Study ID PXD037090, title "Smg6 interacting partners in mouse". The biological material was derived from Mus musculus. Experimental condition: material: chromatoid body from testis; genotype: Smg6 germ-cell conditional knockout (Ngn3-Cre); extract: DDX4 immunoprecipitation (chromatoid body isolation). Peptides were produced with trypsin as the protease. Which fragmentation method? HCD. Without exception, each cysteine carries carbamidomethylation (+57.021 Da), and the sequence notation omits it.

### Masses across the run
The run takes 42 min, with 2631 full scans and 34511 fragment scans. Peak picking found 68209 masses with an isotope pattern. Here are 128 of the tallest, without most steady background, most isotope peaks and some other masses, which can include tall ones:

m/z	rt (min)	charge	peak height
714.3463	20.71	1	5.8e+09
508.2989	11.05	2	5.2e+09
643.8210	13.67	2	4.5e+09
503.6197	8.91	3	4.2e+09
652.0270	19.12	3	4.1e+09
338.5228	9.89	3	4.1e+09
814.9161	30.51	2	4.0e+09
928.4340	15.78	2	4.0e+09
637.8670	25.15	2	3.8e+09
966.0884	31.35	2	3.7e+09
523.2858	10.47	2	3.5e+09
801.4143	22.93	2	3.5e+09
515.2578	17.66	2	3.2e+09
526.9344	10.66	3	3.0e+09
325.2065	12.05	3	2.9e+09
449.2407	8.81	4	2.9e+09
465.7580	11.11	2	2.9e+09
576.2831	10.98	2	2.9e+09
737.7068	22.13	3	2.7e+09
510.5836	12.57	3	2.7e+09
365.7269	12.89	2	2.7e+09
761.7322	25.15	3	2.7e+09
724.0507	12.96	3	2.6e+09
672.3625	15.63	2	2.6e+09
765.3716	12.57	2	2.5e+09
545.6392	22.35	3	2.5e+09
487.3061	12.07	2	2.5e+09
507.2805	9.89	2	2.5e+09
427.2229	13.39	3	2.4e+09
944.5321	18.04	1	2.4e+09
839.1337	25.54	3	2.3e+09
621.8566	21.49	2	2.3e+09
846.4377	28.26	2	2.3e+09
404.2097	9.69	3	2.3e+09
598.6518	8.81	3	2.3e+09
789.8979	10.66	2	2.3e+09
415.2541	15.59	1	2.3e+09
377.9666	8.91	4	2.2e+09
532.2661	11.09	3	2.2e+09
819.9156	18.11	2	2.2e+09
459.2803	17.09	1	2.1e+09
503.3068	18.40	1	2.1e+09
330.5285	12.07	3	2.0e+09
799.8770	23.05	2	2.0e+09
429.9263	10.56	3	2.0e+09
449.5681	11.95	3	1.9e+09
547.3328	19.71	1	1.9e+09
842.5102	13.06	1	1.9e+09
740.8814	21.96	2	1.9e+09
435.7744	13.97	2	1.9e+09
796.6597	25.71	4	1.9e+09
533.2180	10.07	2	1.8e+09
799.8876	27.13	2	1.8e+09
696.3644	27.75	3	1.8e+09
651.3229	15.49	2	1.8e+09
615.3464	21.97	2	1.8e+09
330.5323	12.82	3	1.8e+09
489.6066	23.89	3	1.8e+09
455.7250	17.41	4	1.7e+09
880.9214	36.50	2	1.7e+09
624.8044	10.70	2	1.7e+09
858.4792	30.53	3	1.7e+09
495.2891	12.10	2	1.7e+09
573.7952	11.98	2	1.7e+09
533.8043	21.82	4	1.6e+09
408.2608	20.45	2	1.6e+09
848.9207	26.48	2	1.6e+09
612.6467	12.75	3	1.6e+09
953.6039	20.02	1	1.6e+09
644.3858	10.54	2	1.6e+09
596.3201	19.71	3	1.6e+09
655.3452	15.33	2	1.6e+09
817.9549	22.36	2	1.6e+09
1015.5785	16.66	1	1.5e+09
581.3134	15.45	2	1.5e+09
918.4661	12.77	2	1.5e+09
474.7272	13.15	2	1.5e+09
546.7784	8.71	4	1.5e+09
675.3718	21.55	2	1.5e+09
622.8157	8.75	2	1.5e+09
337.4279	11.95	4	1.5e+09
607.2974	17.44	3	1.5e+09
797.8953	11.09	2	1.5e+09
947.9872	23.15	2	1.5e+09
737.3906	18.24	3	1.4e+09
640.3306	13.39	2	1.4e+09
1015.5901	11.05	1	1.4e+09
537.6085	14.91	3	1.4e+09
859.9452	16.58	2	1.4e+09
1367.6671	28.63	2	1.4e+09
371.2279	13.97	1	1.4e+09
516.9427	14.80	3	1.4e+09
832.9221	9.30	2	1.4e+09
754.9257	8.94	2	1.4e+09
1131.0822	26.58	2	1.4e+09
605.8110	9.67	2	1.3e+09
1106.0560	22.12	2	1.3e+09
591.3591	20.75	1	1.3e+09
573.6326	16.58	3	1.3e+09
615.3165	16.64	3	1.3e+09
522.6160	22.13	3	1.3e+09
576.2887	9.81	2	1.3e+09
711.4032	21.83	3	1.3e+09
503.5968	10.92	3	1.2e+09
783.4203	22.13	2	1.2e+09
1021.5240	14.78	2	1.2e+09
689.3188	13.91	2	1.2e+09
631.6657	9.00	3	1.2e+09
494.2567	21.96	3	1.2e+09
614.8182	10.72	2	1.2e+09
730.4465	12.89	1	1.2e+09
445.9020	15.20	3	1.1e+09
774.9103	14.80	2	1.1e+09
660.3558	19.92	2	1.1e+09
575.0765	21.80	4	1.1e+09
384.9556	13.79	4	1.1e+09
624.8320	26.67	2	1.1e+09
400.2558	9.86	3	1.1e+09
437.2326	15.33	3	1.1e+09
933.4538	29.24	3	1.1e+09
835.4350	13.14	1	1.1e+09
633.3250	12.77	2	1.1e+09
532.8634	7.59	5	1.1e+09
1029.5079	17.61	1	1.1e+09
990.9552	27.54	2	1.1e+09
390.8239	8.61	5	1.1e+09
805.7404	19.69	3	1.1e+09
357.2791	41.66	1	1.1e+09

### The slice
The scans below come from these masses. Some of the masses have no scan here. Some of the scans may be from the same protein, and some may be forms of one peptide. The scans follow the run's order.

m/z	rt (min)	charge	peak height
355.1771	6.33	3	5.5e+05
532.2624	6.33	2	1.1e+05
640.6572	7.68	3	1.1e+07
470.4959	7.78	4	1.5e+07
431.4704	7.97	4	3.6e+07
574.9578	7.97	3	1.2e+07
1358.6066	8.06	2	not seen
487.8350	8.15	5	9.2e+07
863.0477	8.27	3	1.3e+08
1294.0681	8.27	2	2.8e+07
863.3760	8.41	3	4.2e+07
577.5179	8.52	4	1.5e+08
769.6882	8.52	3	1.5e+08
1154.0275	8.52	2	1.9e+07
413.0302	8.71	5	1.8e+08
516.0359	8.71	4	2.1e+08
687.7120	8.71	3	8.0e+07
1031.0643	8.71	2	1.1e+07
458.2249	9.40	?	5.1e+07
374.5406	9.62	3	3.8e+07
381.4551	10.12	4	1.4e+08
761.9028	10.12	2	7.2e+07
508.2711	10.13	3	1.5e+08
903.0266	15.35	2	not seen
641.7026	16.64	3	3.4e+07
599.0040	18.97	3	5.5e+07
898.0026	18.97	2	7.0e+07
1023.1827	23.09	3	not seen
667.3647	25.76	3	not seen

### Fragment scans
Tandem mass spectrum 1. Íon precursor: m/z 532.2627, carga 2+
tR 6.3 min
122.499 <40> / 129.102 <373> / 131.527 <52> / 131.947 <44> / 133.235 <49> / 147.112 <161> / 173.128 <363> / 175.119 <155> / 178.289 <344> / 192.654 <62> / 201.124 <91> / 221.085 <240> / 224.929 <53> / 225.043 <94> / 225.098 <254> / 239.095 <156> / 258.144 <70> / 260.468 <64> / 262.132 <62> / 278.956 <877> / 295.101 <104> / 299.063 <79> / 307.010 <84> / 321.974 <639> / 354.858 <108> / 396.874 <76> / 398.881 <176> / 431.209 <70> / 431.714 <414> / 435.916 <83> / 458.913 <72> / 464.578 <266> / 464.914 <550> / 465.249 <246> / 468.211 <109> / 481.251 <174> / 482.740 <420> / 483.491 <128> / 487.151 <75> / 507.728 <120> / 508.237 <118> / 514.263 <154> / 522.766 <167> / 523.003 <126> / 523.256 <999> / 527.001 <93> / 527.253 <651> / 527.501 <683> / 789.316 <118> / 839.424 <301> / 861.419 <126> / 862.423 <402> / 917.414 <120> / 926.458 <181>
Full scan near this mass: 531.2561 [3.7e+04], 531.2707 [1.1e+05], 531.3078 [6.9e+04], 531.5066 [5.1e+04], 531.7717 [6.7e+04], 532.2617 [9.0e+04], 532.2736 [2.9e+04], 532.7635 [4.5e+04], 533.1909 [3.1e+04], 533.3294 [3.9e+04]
Ions assigned:
mz,ion
147.112,y1 +K
839.424,y8
926.458,y9 +S
225.098,b2 +HS
789.316,b8
917.414,b9 +K
129.102,y1-H2O
523.256,precursor-H2O(2+)
ID: HSGAESGYKK, 90%
Protein: Cell growth-regulating nucleolar protein (Lyar, Q08288)

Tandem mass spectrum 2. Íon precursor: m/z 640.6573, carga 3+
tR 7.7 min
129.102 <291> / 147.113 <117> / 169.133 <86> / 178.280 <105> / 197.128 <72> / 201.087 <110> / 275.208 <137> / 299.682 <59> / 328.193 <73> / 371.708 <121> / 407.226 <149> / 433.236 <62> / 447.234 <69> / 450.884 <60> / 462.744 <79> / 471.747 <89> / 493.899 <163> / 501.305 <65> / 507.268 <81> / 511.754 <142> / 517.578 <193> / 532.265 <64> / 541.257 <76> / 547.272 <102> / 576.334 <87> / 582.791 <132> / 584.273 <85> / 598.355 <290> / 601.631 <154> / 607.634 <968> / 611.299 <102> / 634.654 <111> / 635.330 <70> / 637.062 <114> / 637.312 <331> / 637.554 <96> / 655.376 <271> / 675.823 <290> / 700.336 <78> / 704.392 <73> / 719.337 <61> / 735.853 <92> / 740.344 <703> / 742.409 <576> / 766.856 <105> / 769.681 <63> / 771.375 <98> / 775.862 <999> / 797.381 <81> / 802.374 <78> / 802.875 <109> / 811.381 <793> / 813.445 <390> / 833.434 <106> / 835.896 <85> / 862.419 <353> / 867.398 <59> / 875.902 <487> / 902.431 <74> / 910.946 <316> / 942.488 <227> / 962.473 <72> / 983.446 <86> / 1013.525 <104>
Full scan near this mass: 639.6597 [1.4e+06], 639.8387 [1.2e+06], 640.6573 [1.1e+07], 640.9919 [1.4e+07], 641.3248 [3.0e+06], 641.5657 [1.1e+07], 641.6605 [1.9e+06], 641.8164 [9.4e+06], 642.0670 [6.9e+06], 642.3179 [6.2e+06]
Ions assigned:
mz,ion
147.113,y1 +K
275.208,y2 +K
576.334,y5 +TEA
704.392,y6 +Q
833.434,y7 +E
962.473,y8 +E
532.265,y9(2+) +T
582.791,y10(2+) +T
611.299,y11(2+) +G
719.337,y13(2+) +TN(+0.98)
862.419,y16(2+) +SAK
910.946,y17(2+) +P
607.634,y17(3+)
197.128,b2 +VP
129.102,y1-H2O
902.431,y17-NH3(2+)
169.133,a2
634.654,precursor-H2O(3+)
ID: VPSAKTN(+0.98)GTTEEQTEAKK, 95%
Protein: Cell growth-regulating nucleolar protein (Lyar, Q08288)

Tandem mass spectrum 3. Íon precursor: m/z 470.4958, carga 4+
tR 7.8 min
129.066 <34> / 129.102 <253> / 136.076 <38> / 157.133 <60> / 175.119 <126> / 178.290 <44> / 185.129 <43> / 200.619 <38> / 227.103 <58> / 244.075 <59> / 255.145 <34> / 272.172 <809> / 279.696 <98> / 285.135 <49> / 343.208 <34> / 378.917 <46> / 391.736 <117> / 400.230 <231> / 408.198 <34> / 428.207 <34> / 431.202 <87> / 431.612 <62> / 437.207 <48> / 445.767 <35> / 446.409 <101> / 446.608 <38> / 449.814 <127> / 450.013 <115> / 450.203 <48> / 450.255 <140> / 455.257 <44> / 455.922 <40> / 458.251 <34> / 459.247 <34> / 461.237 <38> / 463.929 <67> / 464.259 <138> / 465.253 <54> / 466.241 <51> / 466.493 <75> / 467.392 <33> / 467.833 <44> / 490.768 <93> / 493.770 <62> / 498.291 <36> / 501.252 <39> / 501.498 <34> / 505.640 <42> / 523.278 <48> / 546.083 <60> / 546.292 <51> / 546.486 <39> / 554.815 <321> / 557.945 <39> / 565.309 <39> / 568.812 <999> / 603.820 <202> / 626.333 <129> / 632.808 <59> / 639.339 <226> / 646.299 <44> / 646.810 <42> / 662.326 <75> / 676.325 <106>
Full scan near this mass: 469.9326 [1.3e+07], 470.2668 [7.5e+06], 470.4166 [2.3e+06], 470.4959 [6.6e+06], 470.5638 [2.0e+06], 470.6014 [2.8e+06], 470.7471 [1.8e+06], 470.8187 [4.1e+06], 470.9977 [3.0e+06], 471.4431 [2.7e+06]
Ions assigned:
mz,ion
175.119,y1 +R
400.230,y3 +PQ
200.619,y3(2+)
632.808,b10(2+)
676.325,b11(2+) +S
466.241,precursor-NH3(4+)
136.076,Imm-Y
466.493,precursor-NH3(4+) isotope
ID: RIYERPSTTCSKPQR, 90%
Protein: Katanin p80 WD40 repeat-containing subunit B1 (Katnb1, Q8BG40)

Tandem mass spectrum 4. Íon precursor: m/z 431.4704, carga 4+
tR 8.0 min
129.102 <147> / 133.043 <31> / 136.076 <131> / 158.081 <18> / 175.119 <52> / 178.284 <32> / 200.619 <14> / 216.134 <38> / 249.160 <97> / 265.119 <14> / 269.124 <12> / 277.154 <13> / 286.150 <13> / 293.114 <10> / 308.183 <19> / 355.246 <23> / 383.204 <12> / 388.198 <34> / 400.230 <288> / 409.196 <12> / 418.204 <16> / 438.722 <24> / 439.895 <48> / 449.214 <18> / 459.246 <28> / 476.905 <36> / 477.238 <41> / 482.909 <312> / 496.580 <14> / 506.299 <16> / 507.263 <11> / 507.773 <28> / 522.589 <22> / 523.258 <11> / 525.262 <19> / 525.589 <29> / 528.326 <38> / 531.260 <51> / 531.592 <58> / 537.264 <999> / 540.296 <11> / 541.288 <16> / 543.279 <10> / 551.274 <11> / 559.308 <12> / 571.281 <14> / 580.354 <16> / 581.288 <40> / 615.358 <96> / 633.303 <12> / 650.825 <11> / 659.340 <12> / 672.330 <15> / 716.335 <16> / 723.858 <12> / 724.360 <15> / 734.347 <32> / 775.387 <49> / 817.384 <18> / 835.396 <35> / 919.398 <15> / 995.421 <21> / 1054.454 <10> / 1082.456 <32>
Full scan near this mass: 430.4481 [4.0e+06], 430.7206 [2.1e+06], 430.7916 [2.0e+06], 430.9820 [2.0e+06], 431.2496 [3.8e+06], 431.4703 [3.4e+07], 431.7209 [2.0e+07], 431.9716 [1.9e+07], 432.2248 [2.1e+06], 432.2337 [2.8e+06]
Relative to scan 3, this peptide measures about 156.10 Da lighter. Shared peaks include that scan's y1, y3 and y3(2+).
Ions assigned:
mz,ion
175.119,y1 +R
400.230,y3 +PQ
200.619,y3(2+)
528.326,y4 +K
615.358,y5 +S
308.183,y5(2+)
775.387,y6 +C
388.198,y6(2+)
438.722,y7(2+) +T
581.288,y10(2+) +PST
439.895,y11(3+) +R
723.858,y12(2+) +E
482.909,y12(3+)
537.264,y13(3+) +Y
277.154,b2 +IY
286.150,y2-NH3
383.204,y3-NH3
650.825,y11-NH3(2+)
249.160,a2
216.134,internal SK
265.119,internal YE-CO
293.114,internal YE
449.214,internal YER
133.043,Imm-C(cam)
136.076,Imm-Y
724.360,y12(2+) isotope
ID: IYERPSTTCSKPQR, 99%
Protein: Katanin p80 WD40 repeat-containing subunit B1 (Katnb1, Q8BG40)

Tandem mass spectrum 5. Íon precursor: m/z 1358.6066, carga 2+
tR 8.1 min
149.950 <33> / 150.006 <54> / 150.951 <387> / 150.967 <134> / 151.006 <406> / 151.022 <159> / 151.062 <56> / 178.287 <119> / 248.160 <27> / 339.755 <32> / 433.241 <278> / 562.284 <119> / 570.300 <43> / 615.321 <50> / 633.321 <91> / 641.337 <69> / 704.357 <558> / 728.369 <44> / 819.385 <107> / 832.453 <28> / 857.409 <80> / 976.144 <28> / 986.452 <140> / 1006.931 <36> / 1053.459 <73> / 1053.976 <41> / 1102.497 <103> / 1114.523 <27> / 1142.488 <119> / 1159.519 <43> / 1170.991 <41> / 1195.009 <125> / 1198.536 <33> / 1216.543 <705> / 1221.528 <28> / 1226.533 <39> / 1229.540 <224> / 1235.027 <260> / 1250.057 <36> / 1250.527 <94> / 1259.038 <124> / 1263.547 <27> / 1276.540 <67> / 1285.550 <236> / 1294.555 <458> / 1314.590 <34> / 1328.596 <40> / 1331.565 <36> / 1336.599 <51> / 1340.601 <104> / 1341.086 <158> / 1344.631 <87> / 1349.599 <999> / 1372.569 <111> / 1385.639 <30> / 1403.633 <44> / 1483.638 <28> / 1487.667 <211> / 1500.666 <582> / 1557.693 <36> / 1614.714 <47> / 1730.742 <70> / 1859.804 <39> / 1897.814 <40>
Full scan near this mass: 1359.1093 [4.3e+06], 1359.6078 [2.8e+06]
Ions assigned:
mz,ion
248.160,y2 +TK
433.241,y4 +GQ
562.284,y5 +E
633.321,y6 +A
704.357,y7 +A
819.385,y8 +D
1102.497,y11 +PGE
1159.519,y12 +G
1216.543,y13 +G
1331.565,y14 +N(+0.98)
1487.667,y15 +R
1730.742,y18 +GAD
1859.804,y19 +E
1195.009,y25(2+)
1259.038,y26(2+) +Q
1294.555,y27(2+) +A
570.300,b6
641.337,b7 +A
728.369,b8 +S
857.409,b9 +E
986.452,b10 +E
1114.523,b12 +GA
1229.540,b13 +D
1385.639,b14 +R
1500.666,b15 +N(+0.98)
1557.693,b16 +G
1614.714,b17 +G
1897.814,b20 +PGE
1006.931,b21(2+) +D
1142.488,b24(2+) +AAE
1170.991,b25(2+) +G
1235.027,b26(2+) +Q
1285.550,b27(2+) +T
1198.536,y13-H2O
1250.527,y26-NH3(2+)
1483.638,b15-NH3
1276.540,b27-H2O(2+)
1349.599,precursor-H2O(2+)
ID: KAQGGQASEEGADRN(+0.98)GGPGEDAAEGQTK, 99%
Protein: Cell growth-regulating nucleolar protein (Lyar, Q08288)

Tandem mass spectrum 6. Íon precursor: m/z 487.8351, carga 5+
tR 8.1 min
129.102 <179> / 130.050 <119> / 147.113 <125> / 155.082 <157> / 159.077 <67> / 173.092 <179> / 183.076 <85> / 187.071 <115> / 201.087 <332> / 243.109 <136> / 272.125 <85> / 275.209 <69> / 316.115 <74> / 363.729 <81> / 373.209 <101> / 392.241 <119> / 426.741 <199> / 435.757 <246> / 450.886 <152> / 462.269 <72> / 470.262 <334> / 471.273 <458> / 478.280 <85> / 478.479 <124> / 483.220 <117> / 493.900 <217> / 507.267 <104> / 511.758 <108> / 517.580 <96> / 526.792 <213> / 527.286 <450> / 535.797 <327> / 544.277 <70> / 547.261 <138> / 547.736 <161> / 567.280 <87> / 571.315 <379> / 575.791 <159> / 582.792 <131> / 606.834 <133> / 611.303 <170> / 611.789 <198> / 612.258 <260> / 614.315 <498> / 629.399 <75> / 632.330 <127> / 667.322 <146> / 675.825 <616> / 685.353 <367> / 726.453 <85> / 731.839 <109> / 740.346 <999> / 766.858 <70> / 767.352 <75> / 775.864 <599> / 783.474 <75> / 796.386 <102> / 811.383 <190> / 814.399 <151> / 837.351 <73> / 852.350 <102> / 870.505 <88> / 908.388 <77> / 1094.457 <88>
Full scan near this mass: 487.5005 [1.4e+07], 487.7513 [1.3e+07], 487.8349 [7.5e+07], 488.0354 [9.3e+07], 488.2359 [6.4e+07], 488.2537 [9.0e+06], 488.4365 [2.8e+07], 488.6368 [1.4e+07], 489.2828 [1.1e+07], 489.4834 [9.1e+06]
Ions assigned:
mz,ion
147.113,y1 +K
373.209,y3 +PE
470.262,y4 +P
527.286,y5 +G
614.315,y6 +S
685.353,y7 +A
814.399,y8 +E
129.102,b2(2+) +KK
511.758,b9(2+)
582.792,b11(2+) +AA
611.303,b12(2+) +G
675.825,b13(2+) +E
450.886,b13(3+)
740.346,b14(2+) +E
493.900,b14(3+)
775.864,b15(2+) +A
517.580,b15(3+)
811.383,b16(2+) +A
796.386,y8-H2O
731.839,b14-NH3(2+)
766.858,b15-H2O(2+)
767.352,b15-NH3(2+)
155.082,internal GP
159.077,internal AS
173.092,internal EA-CO
183.076,internal EA-H2O
187.071,internal GE
201.087,internal EA
243.109,internal NQ
272.125,internal EAA
316.115,internal GEE
ID: KKNQEAGHEAAGEEAAEASGPPEK, 65%; or NQEAGHEAAGEEAAEASGPPEKKK, 25%
Protein: Cell growth-regulating nucleolar protein (Lyar, Q08288), if the peptide is right

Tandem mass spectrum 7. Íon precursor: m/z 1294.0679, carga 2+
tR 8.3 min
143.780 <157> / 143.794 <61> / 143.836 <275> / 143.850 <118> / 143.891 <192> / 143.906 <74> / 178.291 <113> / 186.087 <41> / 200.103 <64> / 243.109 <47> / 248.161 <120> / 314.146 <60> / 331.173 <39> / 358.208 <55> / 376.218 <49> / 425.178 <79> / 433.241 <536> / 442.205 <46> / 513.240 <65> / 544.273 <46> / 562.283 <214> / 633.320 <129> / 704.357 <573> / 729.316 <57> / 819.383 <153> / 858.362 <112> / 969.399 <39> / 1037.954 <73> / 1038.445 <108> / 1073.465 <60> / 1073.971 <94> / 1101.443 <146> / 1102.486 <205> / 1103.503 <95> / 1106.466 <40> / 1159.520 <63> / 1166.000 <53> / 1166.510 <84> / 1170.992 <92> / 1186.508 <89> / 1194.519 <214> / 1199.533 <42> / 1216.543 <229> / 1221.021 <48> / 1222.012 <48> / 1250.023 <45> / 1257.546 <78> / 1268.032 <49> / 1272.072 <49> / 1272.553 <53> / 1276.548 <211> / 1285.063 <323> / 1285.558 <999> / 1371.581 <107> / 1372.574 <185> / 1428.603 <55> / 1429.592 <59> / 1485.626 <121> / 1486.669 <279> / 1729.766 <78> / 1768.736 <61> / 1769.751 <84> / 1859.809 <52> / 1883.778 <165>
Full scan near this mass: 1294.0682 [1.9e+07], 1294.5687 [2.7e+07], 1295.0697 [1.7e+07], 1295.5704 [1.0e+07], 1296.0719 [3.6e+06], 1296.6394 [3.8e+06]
Relative to scan 5, the neutral mass is about 129.08 Da lighter. Recurring here: that scan's y2, y4, y5, y6, y7, y8, y12 and y13. Moved by the same mass, divided by the ion's charge: that scan's b15 to 1371.581 (b14 here), b16 to 1428.603 (b15 here), b17 to 1485.626 (b16 here), b20 to 1768.736 (b19 here), b25(2+) to 1106.466 (b24(2+) here).
Ions assigned:
mz,ion
248.161,y2 +TK
376.218,y3 +Q
433.241,y4 +G
562.283,y5 +E
633.320,y6 +A
704.357,y7 +A
819.383,y8 +D
1159.520,y12
1216.543,y13 +G
1729.766,y18
1037.954,y21(2+) +SEE
1073.465,y22(2+) +A
1166.000,y24(2+) +GQ
1194.519,y25(2+) +G
200.103,b2 +AQ
314.146,b4 +GG
442.205,b5 +Q
513.240,b6 +A
729.316,b8 +SE
858.362,b9 +E
1101.443,b12 +GAD
1257.546,b13 +R
1371.581,b14 +N
1428.603,b15 +G
1485.626,b16 +G
1768.736,b19 +PGE
1883.778,b20 +D
1106.466,b24(2+)
1221.021,b26(2+) +QT
358.208,y3-H2O
544.273,y5-H2O
1250.023,y26-NH3(2+)
425.178,b5-NH3
969.399,b11-NH3
1285.063,precursor-H2O(2+)
1285.558,precursor-NH3(2+)
186.087,internal QG
243.109,internal QGG
1073.971,y22(2+) isotope
1166.510,y24(2+) isotope
1769.751,b19 isotope
ID: AQGGQASEEGADRNGGPGEDAAEGQTK, 99%
Protein: Cell growth-regulating nucleolar protein (Lyar, Q08288)

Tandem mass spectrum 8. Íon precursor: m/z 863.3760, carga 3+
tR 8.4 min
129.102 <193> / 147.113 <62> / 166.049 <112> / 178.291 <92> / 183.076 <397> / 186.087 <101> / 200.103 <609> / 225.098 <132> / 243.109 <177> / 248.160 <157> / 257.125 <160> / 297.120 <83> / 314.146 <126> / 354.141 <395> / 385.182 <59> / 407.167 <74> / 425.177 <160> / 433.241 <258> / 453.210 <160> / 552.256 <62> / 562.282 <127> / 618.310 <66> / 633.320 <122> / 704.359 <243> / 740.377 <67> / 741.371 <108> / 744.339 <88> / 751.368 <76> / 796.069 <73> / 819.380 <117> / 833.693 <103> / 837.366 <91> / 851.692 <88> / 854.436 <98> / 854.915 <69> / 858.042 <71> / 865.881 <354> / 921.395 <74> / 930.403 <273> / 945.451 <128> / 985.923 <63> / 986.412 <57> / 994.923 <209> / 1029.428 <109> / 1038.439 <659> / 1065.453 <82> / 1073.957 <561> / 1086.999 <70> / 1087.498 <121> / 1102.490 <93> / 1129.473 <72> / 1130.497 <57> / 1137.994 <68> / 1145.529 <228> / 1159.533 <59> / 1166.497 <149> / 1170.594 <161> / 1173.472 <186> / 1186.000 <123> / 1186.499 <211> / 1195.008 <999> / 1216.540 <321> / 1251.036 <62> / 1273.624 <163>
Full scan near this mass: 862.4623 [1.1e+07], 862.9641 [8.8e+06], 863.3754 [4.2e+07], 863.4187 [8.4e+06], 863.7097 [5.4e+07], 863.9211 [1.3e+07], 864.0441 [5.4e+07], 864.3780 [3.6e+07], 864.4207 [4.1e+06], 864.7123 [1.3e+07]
Relative to scan 7, this peptide measures about 0.98 Da heavier. The peaks in common include that scan's b4, y2, y4, y5, y6, y7, y8 and y13. Shifted by that mass, divided by the ion's charge: scan 7's y21(2+) to 1038.439, y22(2+) to 1073.957, y24(2+) to 1166.497, y25(2+) to 1195.008.
Ions assigned:
mz,ion
147.113,y1 +K
248.160,y2 +T
433.241,y4 +GQ
562.282,y5 +E
633.320,y6 +A
704.359,y7 +A
819.380,y8 +D
1102.490,y11 +PGE
1216.540,y13 +GG
744.339,y15(2+) +RN(+0.98)
837.366,y17(2+) +AD
865.881,y18(2+) +G
930.403,y19(2+) +E
994.923,y20(2+) +E
1038.439,y21(2+) +S
1073.957,y22(2+) +A
1137.994,y23(2+) +Q
1166.497,y24(2+) +G
1195.008,y25(2+) +G
200.103,b2 +AQ
257.125,b3 +G
314.146,b4 +G
986.412,b11
129.102,y1-H2O
921.395,y19-H2O(2+)
985.923,y20-H2O(2+)
1029.428,y21-H2O(2+)
1065.453,y22-NH3(2+)
1129.473,y23-NH3(2+)
1186.000,y25-H2O(2+)
1186.499,y25-NH3(2+)
183.076,b2-NH3
297.120,b4-NH3
425.177,b5-NH3
186.087,internal QG
243.109,internal QGG
ID: AQGGQASEEGADRN(+0.98)GGPGEDAAEGQTK, 98%
Protein: Cell growth-regulating nucleolar protein (Lyar, Q08288)

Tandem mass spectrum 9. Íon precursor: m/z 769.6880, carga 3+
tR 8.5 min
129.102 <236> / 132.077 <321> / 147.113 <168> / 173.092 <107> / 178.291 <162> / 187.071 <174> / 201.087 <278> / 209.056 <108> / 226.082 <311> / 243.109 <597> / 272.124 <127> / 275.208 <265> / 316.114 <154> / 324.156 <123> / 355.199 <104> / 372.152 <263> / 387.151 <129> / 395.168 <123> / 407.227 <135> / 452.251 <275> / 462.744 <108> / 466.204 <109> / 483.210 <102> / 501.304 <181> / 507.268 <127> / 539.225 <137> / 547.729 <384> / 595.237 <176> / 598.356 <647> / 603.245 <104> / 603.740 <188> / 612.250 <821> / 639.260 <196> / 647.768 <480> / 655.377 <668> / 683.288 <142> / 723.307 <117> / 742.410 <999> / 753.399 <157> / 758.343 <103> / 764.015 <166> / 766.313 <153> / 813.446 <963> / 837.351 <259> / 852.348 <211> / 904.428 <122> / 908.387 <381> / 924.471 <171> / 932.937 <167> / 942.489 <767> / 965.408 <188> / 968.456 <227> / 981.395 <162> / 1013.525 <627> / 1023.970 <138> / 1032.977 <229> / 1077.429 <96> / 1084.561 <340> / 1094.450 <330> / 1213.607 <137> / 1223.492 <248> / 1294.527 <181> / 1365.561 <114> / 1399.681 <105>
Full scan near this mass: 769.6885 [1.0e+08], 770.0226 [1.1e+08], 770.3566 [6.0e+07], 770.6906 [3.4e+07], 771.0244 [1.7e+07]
Ions assigned:
mz,ion
147.113,y1 +K
275.208,y2 +K
501.304,y4 +PE
598.356,y5 +P
655.377,y6 +G
742.410,y7 +S
813.446,y8 +A
407.227,y8(2+)
942.489,y9 +E
1013.525,y10 +A
507.268,y10(2+)
1084.561,y11 +A
1213.607,y12 +E
1399.681,y14 +GE
904.428,y18(2+)
932.937,y19(2+) +G
968.456,y20(2+) +A
1032.977,y21(2+) +E
243.109,b2 +NQ
372.152,b3 +E
766.313,b7
837.351,b8 +A
908.387,b9 +A
965.408,b10 +G
483.210,b10(2+)
1094.450,b11 +E
547.729,b11(2+)
1223.492,b12 +E
612.250,b12(2+)
1294.527,b13 +A
647.768,b13(2+)
1365.561,b14 +A
683.288,b14(2+)
129.102,y1-H2O
924.471,y9-H2O
462.744,y9-H2O(2+)
1023.970,y21-H2O(2+)
226.082,b2-NH3
1077.429,b11-NH3
603.245,b12-H2O(2+)
603.740,b12-NH3(2+)
639.260,b13-NH3(2+)
764.015,precursor-NH3(3+)
173.092,internal EA-CO
187.071,internal GE
201.087,internal EA
272.124,internal EAA
316.114,internal GEE
324.156,internal PPE
355.199,internal PEK
387.151,internal AGEE
395.168,internal EAGH
452.251,internal PPEK
ID: NQEAGHEAAGEEAAEASGPPEKK, 99%
Protein: Cell growth-regulating nucleolar protein (Lyar, Q08288)

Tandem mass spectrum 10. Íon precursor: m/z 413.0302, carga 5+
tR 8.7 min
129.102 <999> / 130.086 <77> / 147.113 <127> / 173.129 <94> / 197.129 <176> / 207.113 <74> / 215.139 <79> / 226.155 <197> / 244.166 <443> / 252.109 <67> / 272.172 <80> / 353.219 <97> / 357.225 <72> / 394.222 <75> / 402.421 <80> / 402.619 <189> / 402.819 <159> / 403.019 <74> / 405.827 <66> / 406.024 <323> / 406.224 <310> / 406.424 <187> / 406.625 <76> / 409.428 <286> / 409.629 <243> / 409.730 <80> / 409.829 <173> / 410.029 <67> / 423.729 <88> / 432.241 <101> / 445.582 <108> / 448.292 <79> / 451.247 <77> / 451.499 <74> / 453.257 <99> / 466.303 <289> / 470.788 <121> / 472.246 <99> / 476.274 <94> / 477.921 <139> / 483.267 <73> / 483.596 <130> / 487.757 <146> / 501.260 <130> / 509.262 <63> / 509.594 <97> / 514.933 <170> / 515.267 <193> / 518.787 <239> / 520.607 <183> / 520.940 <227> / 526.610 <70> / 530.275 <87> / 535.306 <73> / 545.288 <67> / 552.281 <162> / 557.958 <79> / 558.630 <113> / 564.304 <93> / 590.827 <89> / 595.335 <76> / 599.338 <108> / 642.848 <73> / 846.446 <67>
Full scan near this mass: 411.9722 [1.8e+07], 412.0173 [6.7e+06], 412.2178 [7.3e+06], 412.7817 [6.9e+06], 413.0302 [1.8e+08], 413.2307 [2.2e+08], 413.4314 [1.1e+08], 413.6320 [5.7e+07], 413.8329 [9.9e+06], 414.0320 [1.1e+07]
Ions assigned:
mz,ion
147.113,y1 +K
244.166,y2 +P
357.225,y6(2+)
470.788,y8(2+) +NL
535.306,y9(2+) +E
599.338,y10(2+) +Q
445.582,y11(3+) +H
483.596,y12(3+) +N
526.610,y13(3+) +E
564.304,y14(3+) +L
129.102,y1-H2O
130.086,y1-NH3
226.155,y2-H2O
590.827,y10-NH3(2+)
353.219,b3-H2O
466.303,b4-H2O
846.446,b7-H2O
423.729,b7-H2O(2+)
487.757,b8-H2O(2+)
552.281,b9-H2O(2+)
215.139,a2
409.428,precursor-H2O(5+)
409.629,precursor-NH3(5+)
409.829,precursor-NH3(5+) isotope
410.029,precursor-NH3(5+) 2nd isotope
ID: ELKLENHQENLRGQKPK, 99%
Protein: Cell growth-regulating nucleolar protein (Lyar, Q08288)

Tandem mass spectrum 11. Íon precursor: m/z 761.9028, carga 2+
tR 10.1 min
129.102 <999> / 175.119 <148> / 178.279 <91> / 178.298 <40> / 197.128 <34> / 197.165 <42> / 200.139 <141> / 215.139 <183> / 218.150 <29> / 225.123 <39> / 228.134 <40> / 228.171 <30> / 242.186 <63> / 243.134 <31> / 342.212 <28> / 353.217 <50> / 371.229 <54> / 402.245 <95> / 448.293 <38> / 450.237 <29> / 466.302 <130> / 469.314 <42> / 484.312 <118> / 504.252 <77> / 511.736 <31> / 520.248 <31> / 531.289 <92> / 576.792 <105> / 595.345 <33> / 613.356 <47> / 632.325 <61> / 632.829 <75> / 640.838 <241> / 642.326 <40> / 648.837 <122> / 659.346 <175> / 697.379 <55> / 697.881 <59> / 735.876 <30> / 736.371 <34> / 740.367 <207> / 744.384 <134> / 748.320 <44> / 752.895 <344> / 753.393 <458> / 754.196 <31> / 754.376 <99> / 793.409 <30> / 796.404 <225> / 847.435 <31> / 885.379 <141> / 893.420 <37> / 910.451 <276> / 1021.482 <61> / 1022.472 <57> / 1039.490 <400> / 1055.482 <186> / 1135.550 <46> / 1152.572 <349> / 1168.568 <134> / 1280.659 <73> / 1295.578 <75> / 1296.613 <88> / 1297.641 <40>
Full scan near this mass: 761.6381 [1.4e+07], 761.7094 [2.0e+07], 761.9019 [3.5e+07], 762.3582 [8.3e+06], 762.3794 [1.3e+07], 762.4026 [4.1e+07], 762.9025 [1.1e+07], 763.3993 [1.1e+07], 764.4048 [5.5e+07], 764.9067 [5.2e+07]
Ions assigned:
mz,ion
175.119,y1 +R
402.245,y3 +NL
531.289,y4 +E
659.346,y5 +Q
796.404,y6 +H
910.451,y7 +N
1039.490,y8 +E
520.248,y8(2+)
1152.572,y9 +L
576.792,y9(2+)
1280.659,y10 +K
640.838,y10(2+)
697.379,y11(2+) +L
243.134,b2 +EL
371.229,b3 +K
484.312,b4 +L
613.356,b5 +E
642.326,y5-NH3
893.420,y7-NH3
1021.482,y8-H2O
1022.472,y8-NH3
511.736,y8-NH3(2+)
1135.550,y9-NH3
632.325,y10-NH3(2+)
225.123,b2-H2O
353.217,b3-H2O
466.302,b4-H2O
595.345,b5-H2O
847.435,b7-NH3
215.139,a2
752.895,precursor-H2O(2+)
753.393,precursor-NH3(2+)
242.186,internal LK
632.829,y10-NH3(2+) isotope
697.881,y11(2+) isotope
ID: ELKLENHQENLR, 99%
Protein: Cell growth-regulating nucleolar protein (Lyar, Q08288)
Probably mixed in: NIKLGIHEDSQNR (2+, m/z 762.40): b2 228.134, b4 469.314, y4 504.252, y6 748.320, y7 885.379, y9 1055.482, y10 1168.568

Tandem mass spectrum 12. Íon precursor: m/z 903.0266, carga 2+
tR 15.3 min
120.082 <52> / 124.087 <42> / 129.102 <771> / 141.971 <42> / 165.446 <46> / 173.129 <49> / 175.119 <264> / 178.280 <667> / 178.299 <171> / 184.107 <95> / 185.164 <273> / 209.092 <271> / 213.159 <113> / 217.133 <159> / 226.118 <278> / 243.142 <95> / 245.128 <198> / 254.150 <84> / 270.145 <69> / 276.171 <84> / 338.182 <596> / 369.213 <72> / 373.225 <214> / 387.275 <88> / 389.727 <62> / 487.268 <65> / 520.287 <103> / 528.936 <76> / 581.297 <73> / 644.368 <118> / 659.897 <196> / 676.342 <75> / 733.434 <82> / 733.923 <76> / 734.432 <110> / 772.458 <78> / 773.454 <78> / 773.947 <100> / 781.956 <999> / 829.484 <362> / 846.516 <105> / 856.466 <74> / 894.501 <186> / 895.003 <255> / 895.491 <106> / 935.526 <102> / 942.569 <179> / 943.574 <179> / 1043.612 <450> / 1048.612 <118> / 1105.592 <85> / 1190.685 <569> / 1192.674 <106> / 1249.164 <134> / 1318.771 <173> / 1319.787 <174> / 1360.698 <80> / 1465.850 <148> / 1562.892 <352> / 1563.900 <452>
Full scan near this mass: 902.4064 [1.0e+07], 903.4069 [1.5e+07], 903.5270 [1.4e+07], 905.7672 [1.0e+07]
Ions assigned:
mz,ion
175.119,y1 +R
387.275,y3 +VI
644.368,y5 +QE
772.458,y6 +K
829.484,y7 +G
942.569,y8 +L
1043.612,y9 +T
1190.685,y10 +F
1318.771,y11 +K
659.897,y11(2+)
1465.850,y12 +F
733.434,y12(2+)
1562.892,y13 +P
781.956,y13(2+)
243.142,b2 +NK
487.268,b4 +PF
773.454,y13-NH3(2+)
226.118,b2-NH3
894.501,precursor-NH3(2+)
185.164,internal VI-CO
213.159,internal VI
217.133,internal PF-CO
245.128,internal PF
276.171,internal FK
373.225,internal KPF
520.287,internal PFKF
120.082,Imm-F
895.003,precursor-NH3(2+) isotope
943.574,y8 isotope
1563.900,y13 isotope
ID: NKPFKFTLGKQEVIR, 99%
Protein: Peptidyl-prolyl cis-trans isomerase FKBP1A (Fkbp1a, P26883)

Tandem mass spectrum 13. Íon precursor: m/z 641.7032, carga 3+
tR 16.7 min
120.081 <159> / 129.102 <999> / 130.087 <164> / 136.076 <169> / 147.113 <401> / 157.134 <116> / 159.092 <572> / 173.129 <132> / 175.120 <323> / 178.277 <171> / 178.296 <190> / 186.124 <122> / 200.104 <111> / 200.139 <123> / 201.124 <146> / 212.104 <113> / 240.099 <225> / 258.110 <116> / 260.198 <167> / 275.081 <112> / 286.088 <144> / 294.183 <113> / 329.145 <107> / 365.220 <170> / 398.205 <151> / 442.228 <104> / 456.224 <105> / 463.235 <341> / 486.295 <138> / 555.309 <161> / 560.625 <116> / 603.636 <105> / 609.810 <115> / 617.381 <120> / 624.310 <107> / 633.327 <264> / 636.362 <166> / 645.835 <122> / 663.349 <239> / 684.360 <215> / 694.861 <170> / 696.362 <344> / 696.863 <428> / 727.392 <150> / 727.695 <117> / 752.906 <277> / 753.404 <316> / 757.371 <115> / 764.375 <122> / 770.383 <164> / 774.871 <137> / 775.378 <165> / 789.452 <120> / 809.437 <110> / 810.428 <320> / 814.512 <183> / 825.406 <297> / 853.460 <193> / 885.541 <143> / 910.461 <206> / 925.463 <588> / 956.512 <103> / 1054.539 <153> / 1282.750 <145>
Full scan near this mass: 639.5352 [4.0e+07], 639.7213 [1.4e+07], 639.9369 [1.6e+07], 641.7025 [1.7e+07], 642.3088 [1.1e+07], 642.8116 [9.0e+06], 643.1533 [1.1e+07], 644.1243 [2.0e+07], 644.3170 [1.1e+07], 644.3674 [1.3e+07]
Ions assigned:
mz,ion
147.113,y1 +K
260.198,y2 +L
814.512,y7
885.541,y8 +A
1282.750,y12
200.139,b2 +KA
910.461,b9
555.309,b11(2+) +KA
129.102,y1-H2O
130.087,y1-NH3
789.452,y15-H2O(2+)
ID: KAQEIAPGDKAIQAELLK, 90%
Protein: Peptidyl-prolyl cis-trans isomerase D (Ppid, Q9CR16)

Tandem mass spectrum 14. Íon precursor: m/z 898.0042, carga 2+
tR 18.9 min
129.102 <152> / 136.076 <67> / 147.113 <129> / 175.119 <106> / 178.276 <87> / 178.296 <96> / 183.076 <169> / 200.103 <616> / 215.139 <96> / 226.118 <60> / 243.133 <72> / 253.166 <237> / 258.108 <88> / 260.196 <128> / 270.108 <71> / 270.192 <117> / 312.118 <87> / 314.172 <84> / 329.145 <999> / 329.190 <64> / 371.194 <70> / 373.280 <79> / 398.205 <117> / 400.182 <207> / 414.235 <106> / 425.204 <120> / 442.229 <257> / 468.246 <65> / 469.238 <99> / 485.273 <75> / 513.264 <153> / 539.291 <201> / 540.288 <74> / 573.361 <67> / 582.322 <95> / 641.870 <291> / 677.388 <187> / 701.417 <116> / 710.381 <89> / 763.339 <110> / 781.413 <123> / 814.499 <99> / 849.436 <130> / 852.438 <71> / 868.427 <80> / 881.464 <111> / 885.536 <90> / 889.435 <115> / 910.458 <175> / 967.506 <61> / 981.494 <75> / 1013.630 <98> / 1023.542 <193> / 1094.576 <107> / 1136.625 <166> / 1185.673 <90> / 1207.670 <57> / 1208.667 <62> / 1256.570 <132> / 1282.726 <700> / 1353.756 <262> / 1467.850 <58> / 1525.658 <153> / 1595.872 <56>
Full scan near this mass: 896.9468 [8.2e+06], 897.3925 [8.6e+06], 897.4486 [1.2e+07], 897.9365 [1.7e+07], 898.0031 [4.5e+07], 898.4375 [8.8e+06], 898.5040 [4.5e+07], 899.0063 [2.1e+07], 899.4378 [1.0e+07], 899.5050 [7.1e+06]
Relative to scan 13, the neutral mass is about 128.09 Da lighter. The peaks in common include scan 13's y1, y2, y7, y8 and y12.
Ions assigned:
mz,ion
147.113,y1 +K
260.196,y2 +L
373.280,y3 +L
573.361,y5 +AE
701.417,y6 +Q
814.499,y7 +I
885.536,y8 +A
1013.630,y9 +K
1185.673,y11 +GD
1282.726,y12 +P
641.870,y12(2+)
1353.756,y13 +A
677.388,y13(2+)
1595.872,y15 +EI
200.103,b2 +AQ
329.145,b3 +E
442.229,b4 +I
513.264,b5 +A
910.458,b9
981.494,b10 +A
1094.576,b11 +I
129.102,y1-H2O
183.076,b2-NH3
312.118,b3-NH3
425.204,b4-NH3
414.235,a4
485.273,a5
215.139,internal EI-CO
226.118,internal APG
243.133,internal EI
258.108,internal QE
270.108,internal PGD
314.172,internal EIA
371.194,internal QEI
469.238,internal PGDKA
582.322,internal PGDKAI
ID: AQEIAPGDKAIQAELLK, 99%
Protein: Peptidyl-prolyl cis-trans isomerase D (Ppid, Q9CR16)

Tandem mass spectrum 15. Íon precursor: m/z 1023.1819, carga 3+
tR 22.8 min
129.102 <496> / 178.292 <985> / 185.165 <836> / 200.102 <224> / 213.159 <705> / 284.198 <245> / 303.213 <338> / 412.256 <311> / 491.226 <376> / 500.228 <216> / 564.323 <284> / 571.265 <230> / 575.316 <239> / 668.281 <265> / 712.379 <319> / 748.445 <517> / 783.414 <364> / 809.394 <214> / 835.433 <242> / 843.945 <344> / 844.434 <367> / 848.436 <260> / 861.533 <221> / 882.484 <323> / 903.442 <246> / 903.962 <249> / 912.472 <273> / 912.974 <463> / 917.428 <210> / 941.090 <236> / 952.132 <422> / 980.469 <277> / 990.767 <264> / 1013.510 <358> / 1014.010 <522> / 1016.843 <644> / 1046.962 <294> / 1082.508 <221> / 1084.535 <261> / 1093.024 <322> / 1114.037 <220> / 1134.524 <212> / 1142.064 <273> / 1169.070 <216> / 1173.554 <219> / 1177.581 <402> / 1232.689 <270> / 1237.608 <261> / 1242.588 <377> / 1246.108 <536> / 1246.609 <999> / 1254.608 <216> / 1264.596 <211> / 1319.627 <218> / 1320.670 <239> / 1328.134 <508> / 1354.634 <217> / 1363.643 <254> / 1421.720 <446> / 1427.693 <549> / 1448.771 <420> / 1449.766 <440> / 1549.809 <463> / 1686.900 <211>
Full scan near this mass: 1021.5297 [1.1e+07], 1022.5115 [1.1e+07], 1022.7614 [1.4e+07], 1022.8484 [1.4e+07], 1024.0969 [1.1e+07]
Ions assigned:
mz,ion
303.213,y2 +RK
564.323,y4 +FN
748.445,y6 +AI
861.533,y7 +L
1232.689,y10 +EEL
1448.771,y12 +SE
1549.809,y13 +T
1686.900,y14 +H
843.945,y14(2+)
912.472,y15(2+) +H
1142.064,y19(2+)
1177.581,y20(2+) +A
1246.108,y21(2+) +H
213.159,b2 +VI
284.198,b3 +A
412.256,b4 +Q
575.316,b5 +Y
712.379,b6 +H
783.414,b7 +A
882.484,b8 +V
1013.510,b9 +M
1242.588,b11 +ND
809.394,b14(2+) +HHT
917.428,b16(2+) +SE
129.102,y1-H2O
835.433,y14-NH3(2+)
903.962,y15-NH3(2+)
1169.070,y20-NH3(2+)
1237.608,y21-NH3(2+)
185.165,a2
1016.843,precursor-NH3(3+)
200.102,internal AQ
500.228,internal AQYH
912.974,y15(2+) isotope
1246.609,y21(2+) isotope
1449.766,y12 isotope
ID: VIAQYHAVMNDHHTSEEELLAIFNRK as its M+2 isotope, 99%
Protein: Cell growth-regulating nucleolar protein (Lyar, Q08288)

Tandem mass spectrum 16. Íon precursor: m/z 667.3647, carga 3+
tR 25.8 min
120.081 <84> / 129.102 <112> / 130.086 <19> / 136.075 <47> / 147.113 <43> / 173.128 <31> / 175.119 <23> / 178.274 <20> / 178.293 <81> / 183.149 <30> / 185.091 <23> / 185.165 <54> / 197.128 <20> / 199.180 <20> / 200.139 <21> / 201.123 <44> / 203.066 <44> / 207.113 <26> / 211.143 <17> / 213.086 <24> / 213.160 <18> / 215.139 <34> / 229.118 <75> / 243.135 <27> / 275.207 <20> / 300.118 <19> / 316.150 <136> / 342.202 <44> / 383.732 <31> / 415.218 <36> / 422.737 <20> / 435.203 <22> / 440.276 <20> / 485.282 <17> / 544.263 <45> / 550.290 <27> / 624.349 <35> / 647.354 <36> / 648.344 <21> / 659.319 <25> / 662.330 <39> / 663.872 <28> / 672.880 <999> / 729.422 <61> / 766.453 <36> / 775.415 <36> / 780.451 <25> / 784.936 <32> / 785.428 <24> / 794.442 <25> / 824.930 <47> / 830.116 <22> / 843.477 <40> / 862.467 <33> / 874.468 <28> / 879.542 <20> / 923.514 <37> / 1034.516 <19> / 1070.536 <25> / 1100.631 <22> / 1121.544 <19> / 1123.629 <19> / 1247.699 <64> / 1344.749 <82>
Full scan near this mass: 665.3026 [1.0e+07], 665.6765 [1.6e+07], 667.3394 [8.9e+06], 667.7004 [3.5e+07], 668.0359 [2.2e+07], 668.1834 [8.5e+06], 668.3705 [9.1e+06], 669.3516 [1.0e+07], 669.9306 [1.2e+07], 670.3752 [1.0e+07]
Ions assigned:
mz,ion
147.113,y1 +K
435.203,y4 +GAC
662.330,y6 +NI
775.415,y7 +L
1034.516,y9 +CV
1121.544,y10 +S
485.282,b4
766.453,b7 +PIA
383.732,b7(2+)
879.542,b8 +L
440.276,b8(2+)
129.102,y1-H2O
130.086,y1-NH3
ID: SRLQPIALSCVLNIGACK, 90%
Protein: Peptidyl-prolyl cis-trans isomerase D (Ppid, Q9CR16)
Probably mixed in: SDIVEIPPELQFSSIAKK (3+, m/z 667.70): b2 203.066, y2 275.207, b3 316.150, b4 415.218, b5 544.263, y11 1247.699, y12 1344.749

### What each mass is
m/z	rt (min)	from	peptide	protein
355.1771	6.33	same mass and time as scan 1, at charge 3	HSGAESGYKK	Lyar
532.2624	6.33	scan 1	HSGAESGYKK	Lyar
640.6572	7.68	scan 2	VPSAKTN(+0.98)GTTEEQTEAKK	Lyar
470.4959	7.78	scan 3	RIYERPSTTCSKPQR	Katnb1
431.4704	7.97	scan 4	IYERPSTTCSKPQR	Katnb1
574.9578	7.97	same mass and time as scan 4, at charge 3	IYERPSTTCSKPQR	Katnb1
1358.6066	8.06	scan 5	KAQGGQASEEGADRN(+0.98)GGPGEDAAEGQTK	Lyar
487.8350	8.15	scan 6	KKNQEAGHEAAGEEAAEASGPPEK (uncertain)	Lyar, if the peptide is right
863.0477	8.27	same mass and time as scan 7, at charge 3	AQGGQASEEGADRNGGPGEDAAEGQTK	Lyar
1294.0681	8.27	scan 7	AQGGQASEEGADRNGGPGEDAAEGQTK	Lyar
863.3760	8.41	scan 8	AQGGQASEEGADRN(+0.98)GGPGEDAAEGQTK	Lyar
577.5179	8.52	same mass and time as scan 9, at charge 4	NQEAGHEAAGEEAAEASGPPEKK	Lyar
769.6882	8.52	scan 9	NQEAGHEAAGEEAAEASGPPEKK	Lyar
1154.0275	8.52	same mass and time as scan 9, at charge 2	NQEAGHEAAGEEAAEASGPPEKK	Lyar
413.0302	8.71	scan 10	ELKLENHQENLRGQKPK	Lyar
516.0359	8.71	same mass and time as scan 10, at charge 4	ELKLENHQENLRGQKPK	Lyar
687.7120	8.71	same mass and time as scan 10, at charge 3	ELKLENHQENLRGQKPK	Lyar
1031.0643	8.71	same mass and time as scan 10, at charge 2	ELKLENHQENLRGQKPK	Lyar
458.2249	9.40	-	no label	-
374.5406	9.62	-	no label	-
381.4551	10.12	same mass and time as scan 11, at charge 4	ELKLENHQENLR	Lyar
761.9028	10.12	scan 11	ELKLENHQENLR	Lyar
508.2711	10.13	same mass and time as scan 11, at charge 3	ELKLENHQENLR	Lyar
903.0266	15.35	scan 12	NKPFKFTLGKQEVIR	Fkbp1a
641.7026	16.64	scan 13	KAQEIAPGDKAIQAELLK	Ppid
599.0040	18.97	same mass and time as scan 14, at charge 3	AQEIAPGDKAIQAELLK	Ppid
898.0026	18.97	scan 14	AQEIAPGDKAIQAELLK	Ppid
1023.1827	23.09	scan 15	VIAQYHAVMNDHHTSEEELLAIFNRK as its M+2 isotope	Lyar
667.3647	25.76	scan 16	SRLQPIALSCVLNIGACK	Ppid

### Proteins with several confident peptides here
- Scans 1, 2, 5, 7, 8, 9, 10, 11 and 15: 8 peptides of Cell growth-regulating nucleolar protein (Lyar, Q08288). These scans cover residues 166-183, 202-218, 223-273, 284-293 and 345-370 of its 388 residues. Scan 6 may belong here too.
- Scans 3 and 4: 2 peptides of Katanin p80 WD40 repeat-containing subunit B1 (Katnb1, Q8BG40). These scans cover residues 335-349 of its 658 residues.
- Scans 13, 14 and 16: 3 peptides of Peptidyl-prolyl cis-trans isomerase D (Ppid, Q9CR16). These scans cover residues 266-283 and 332-349 of its 370 residues.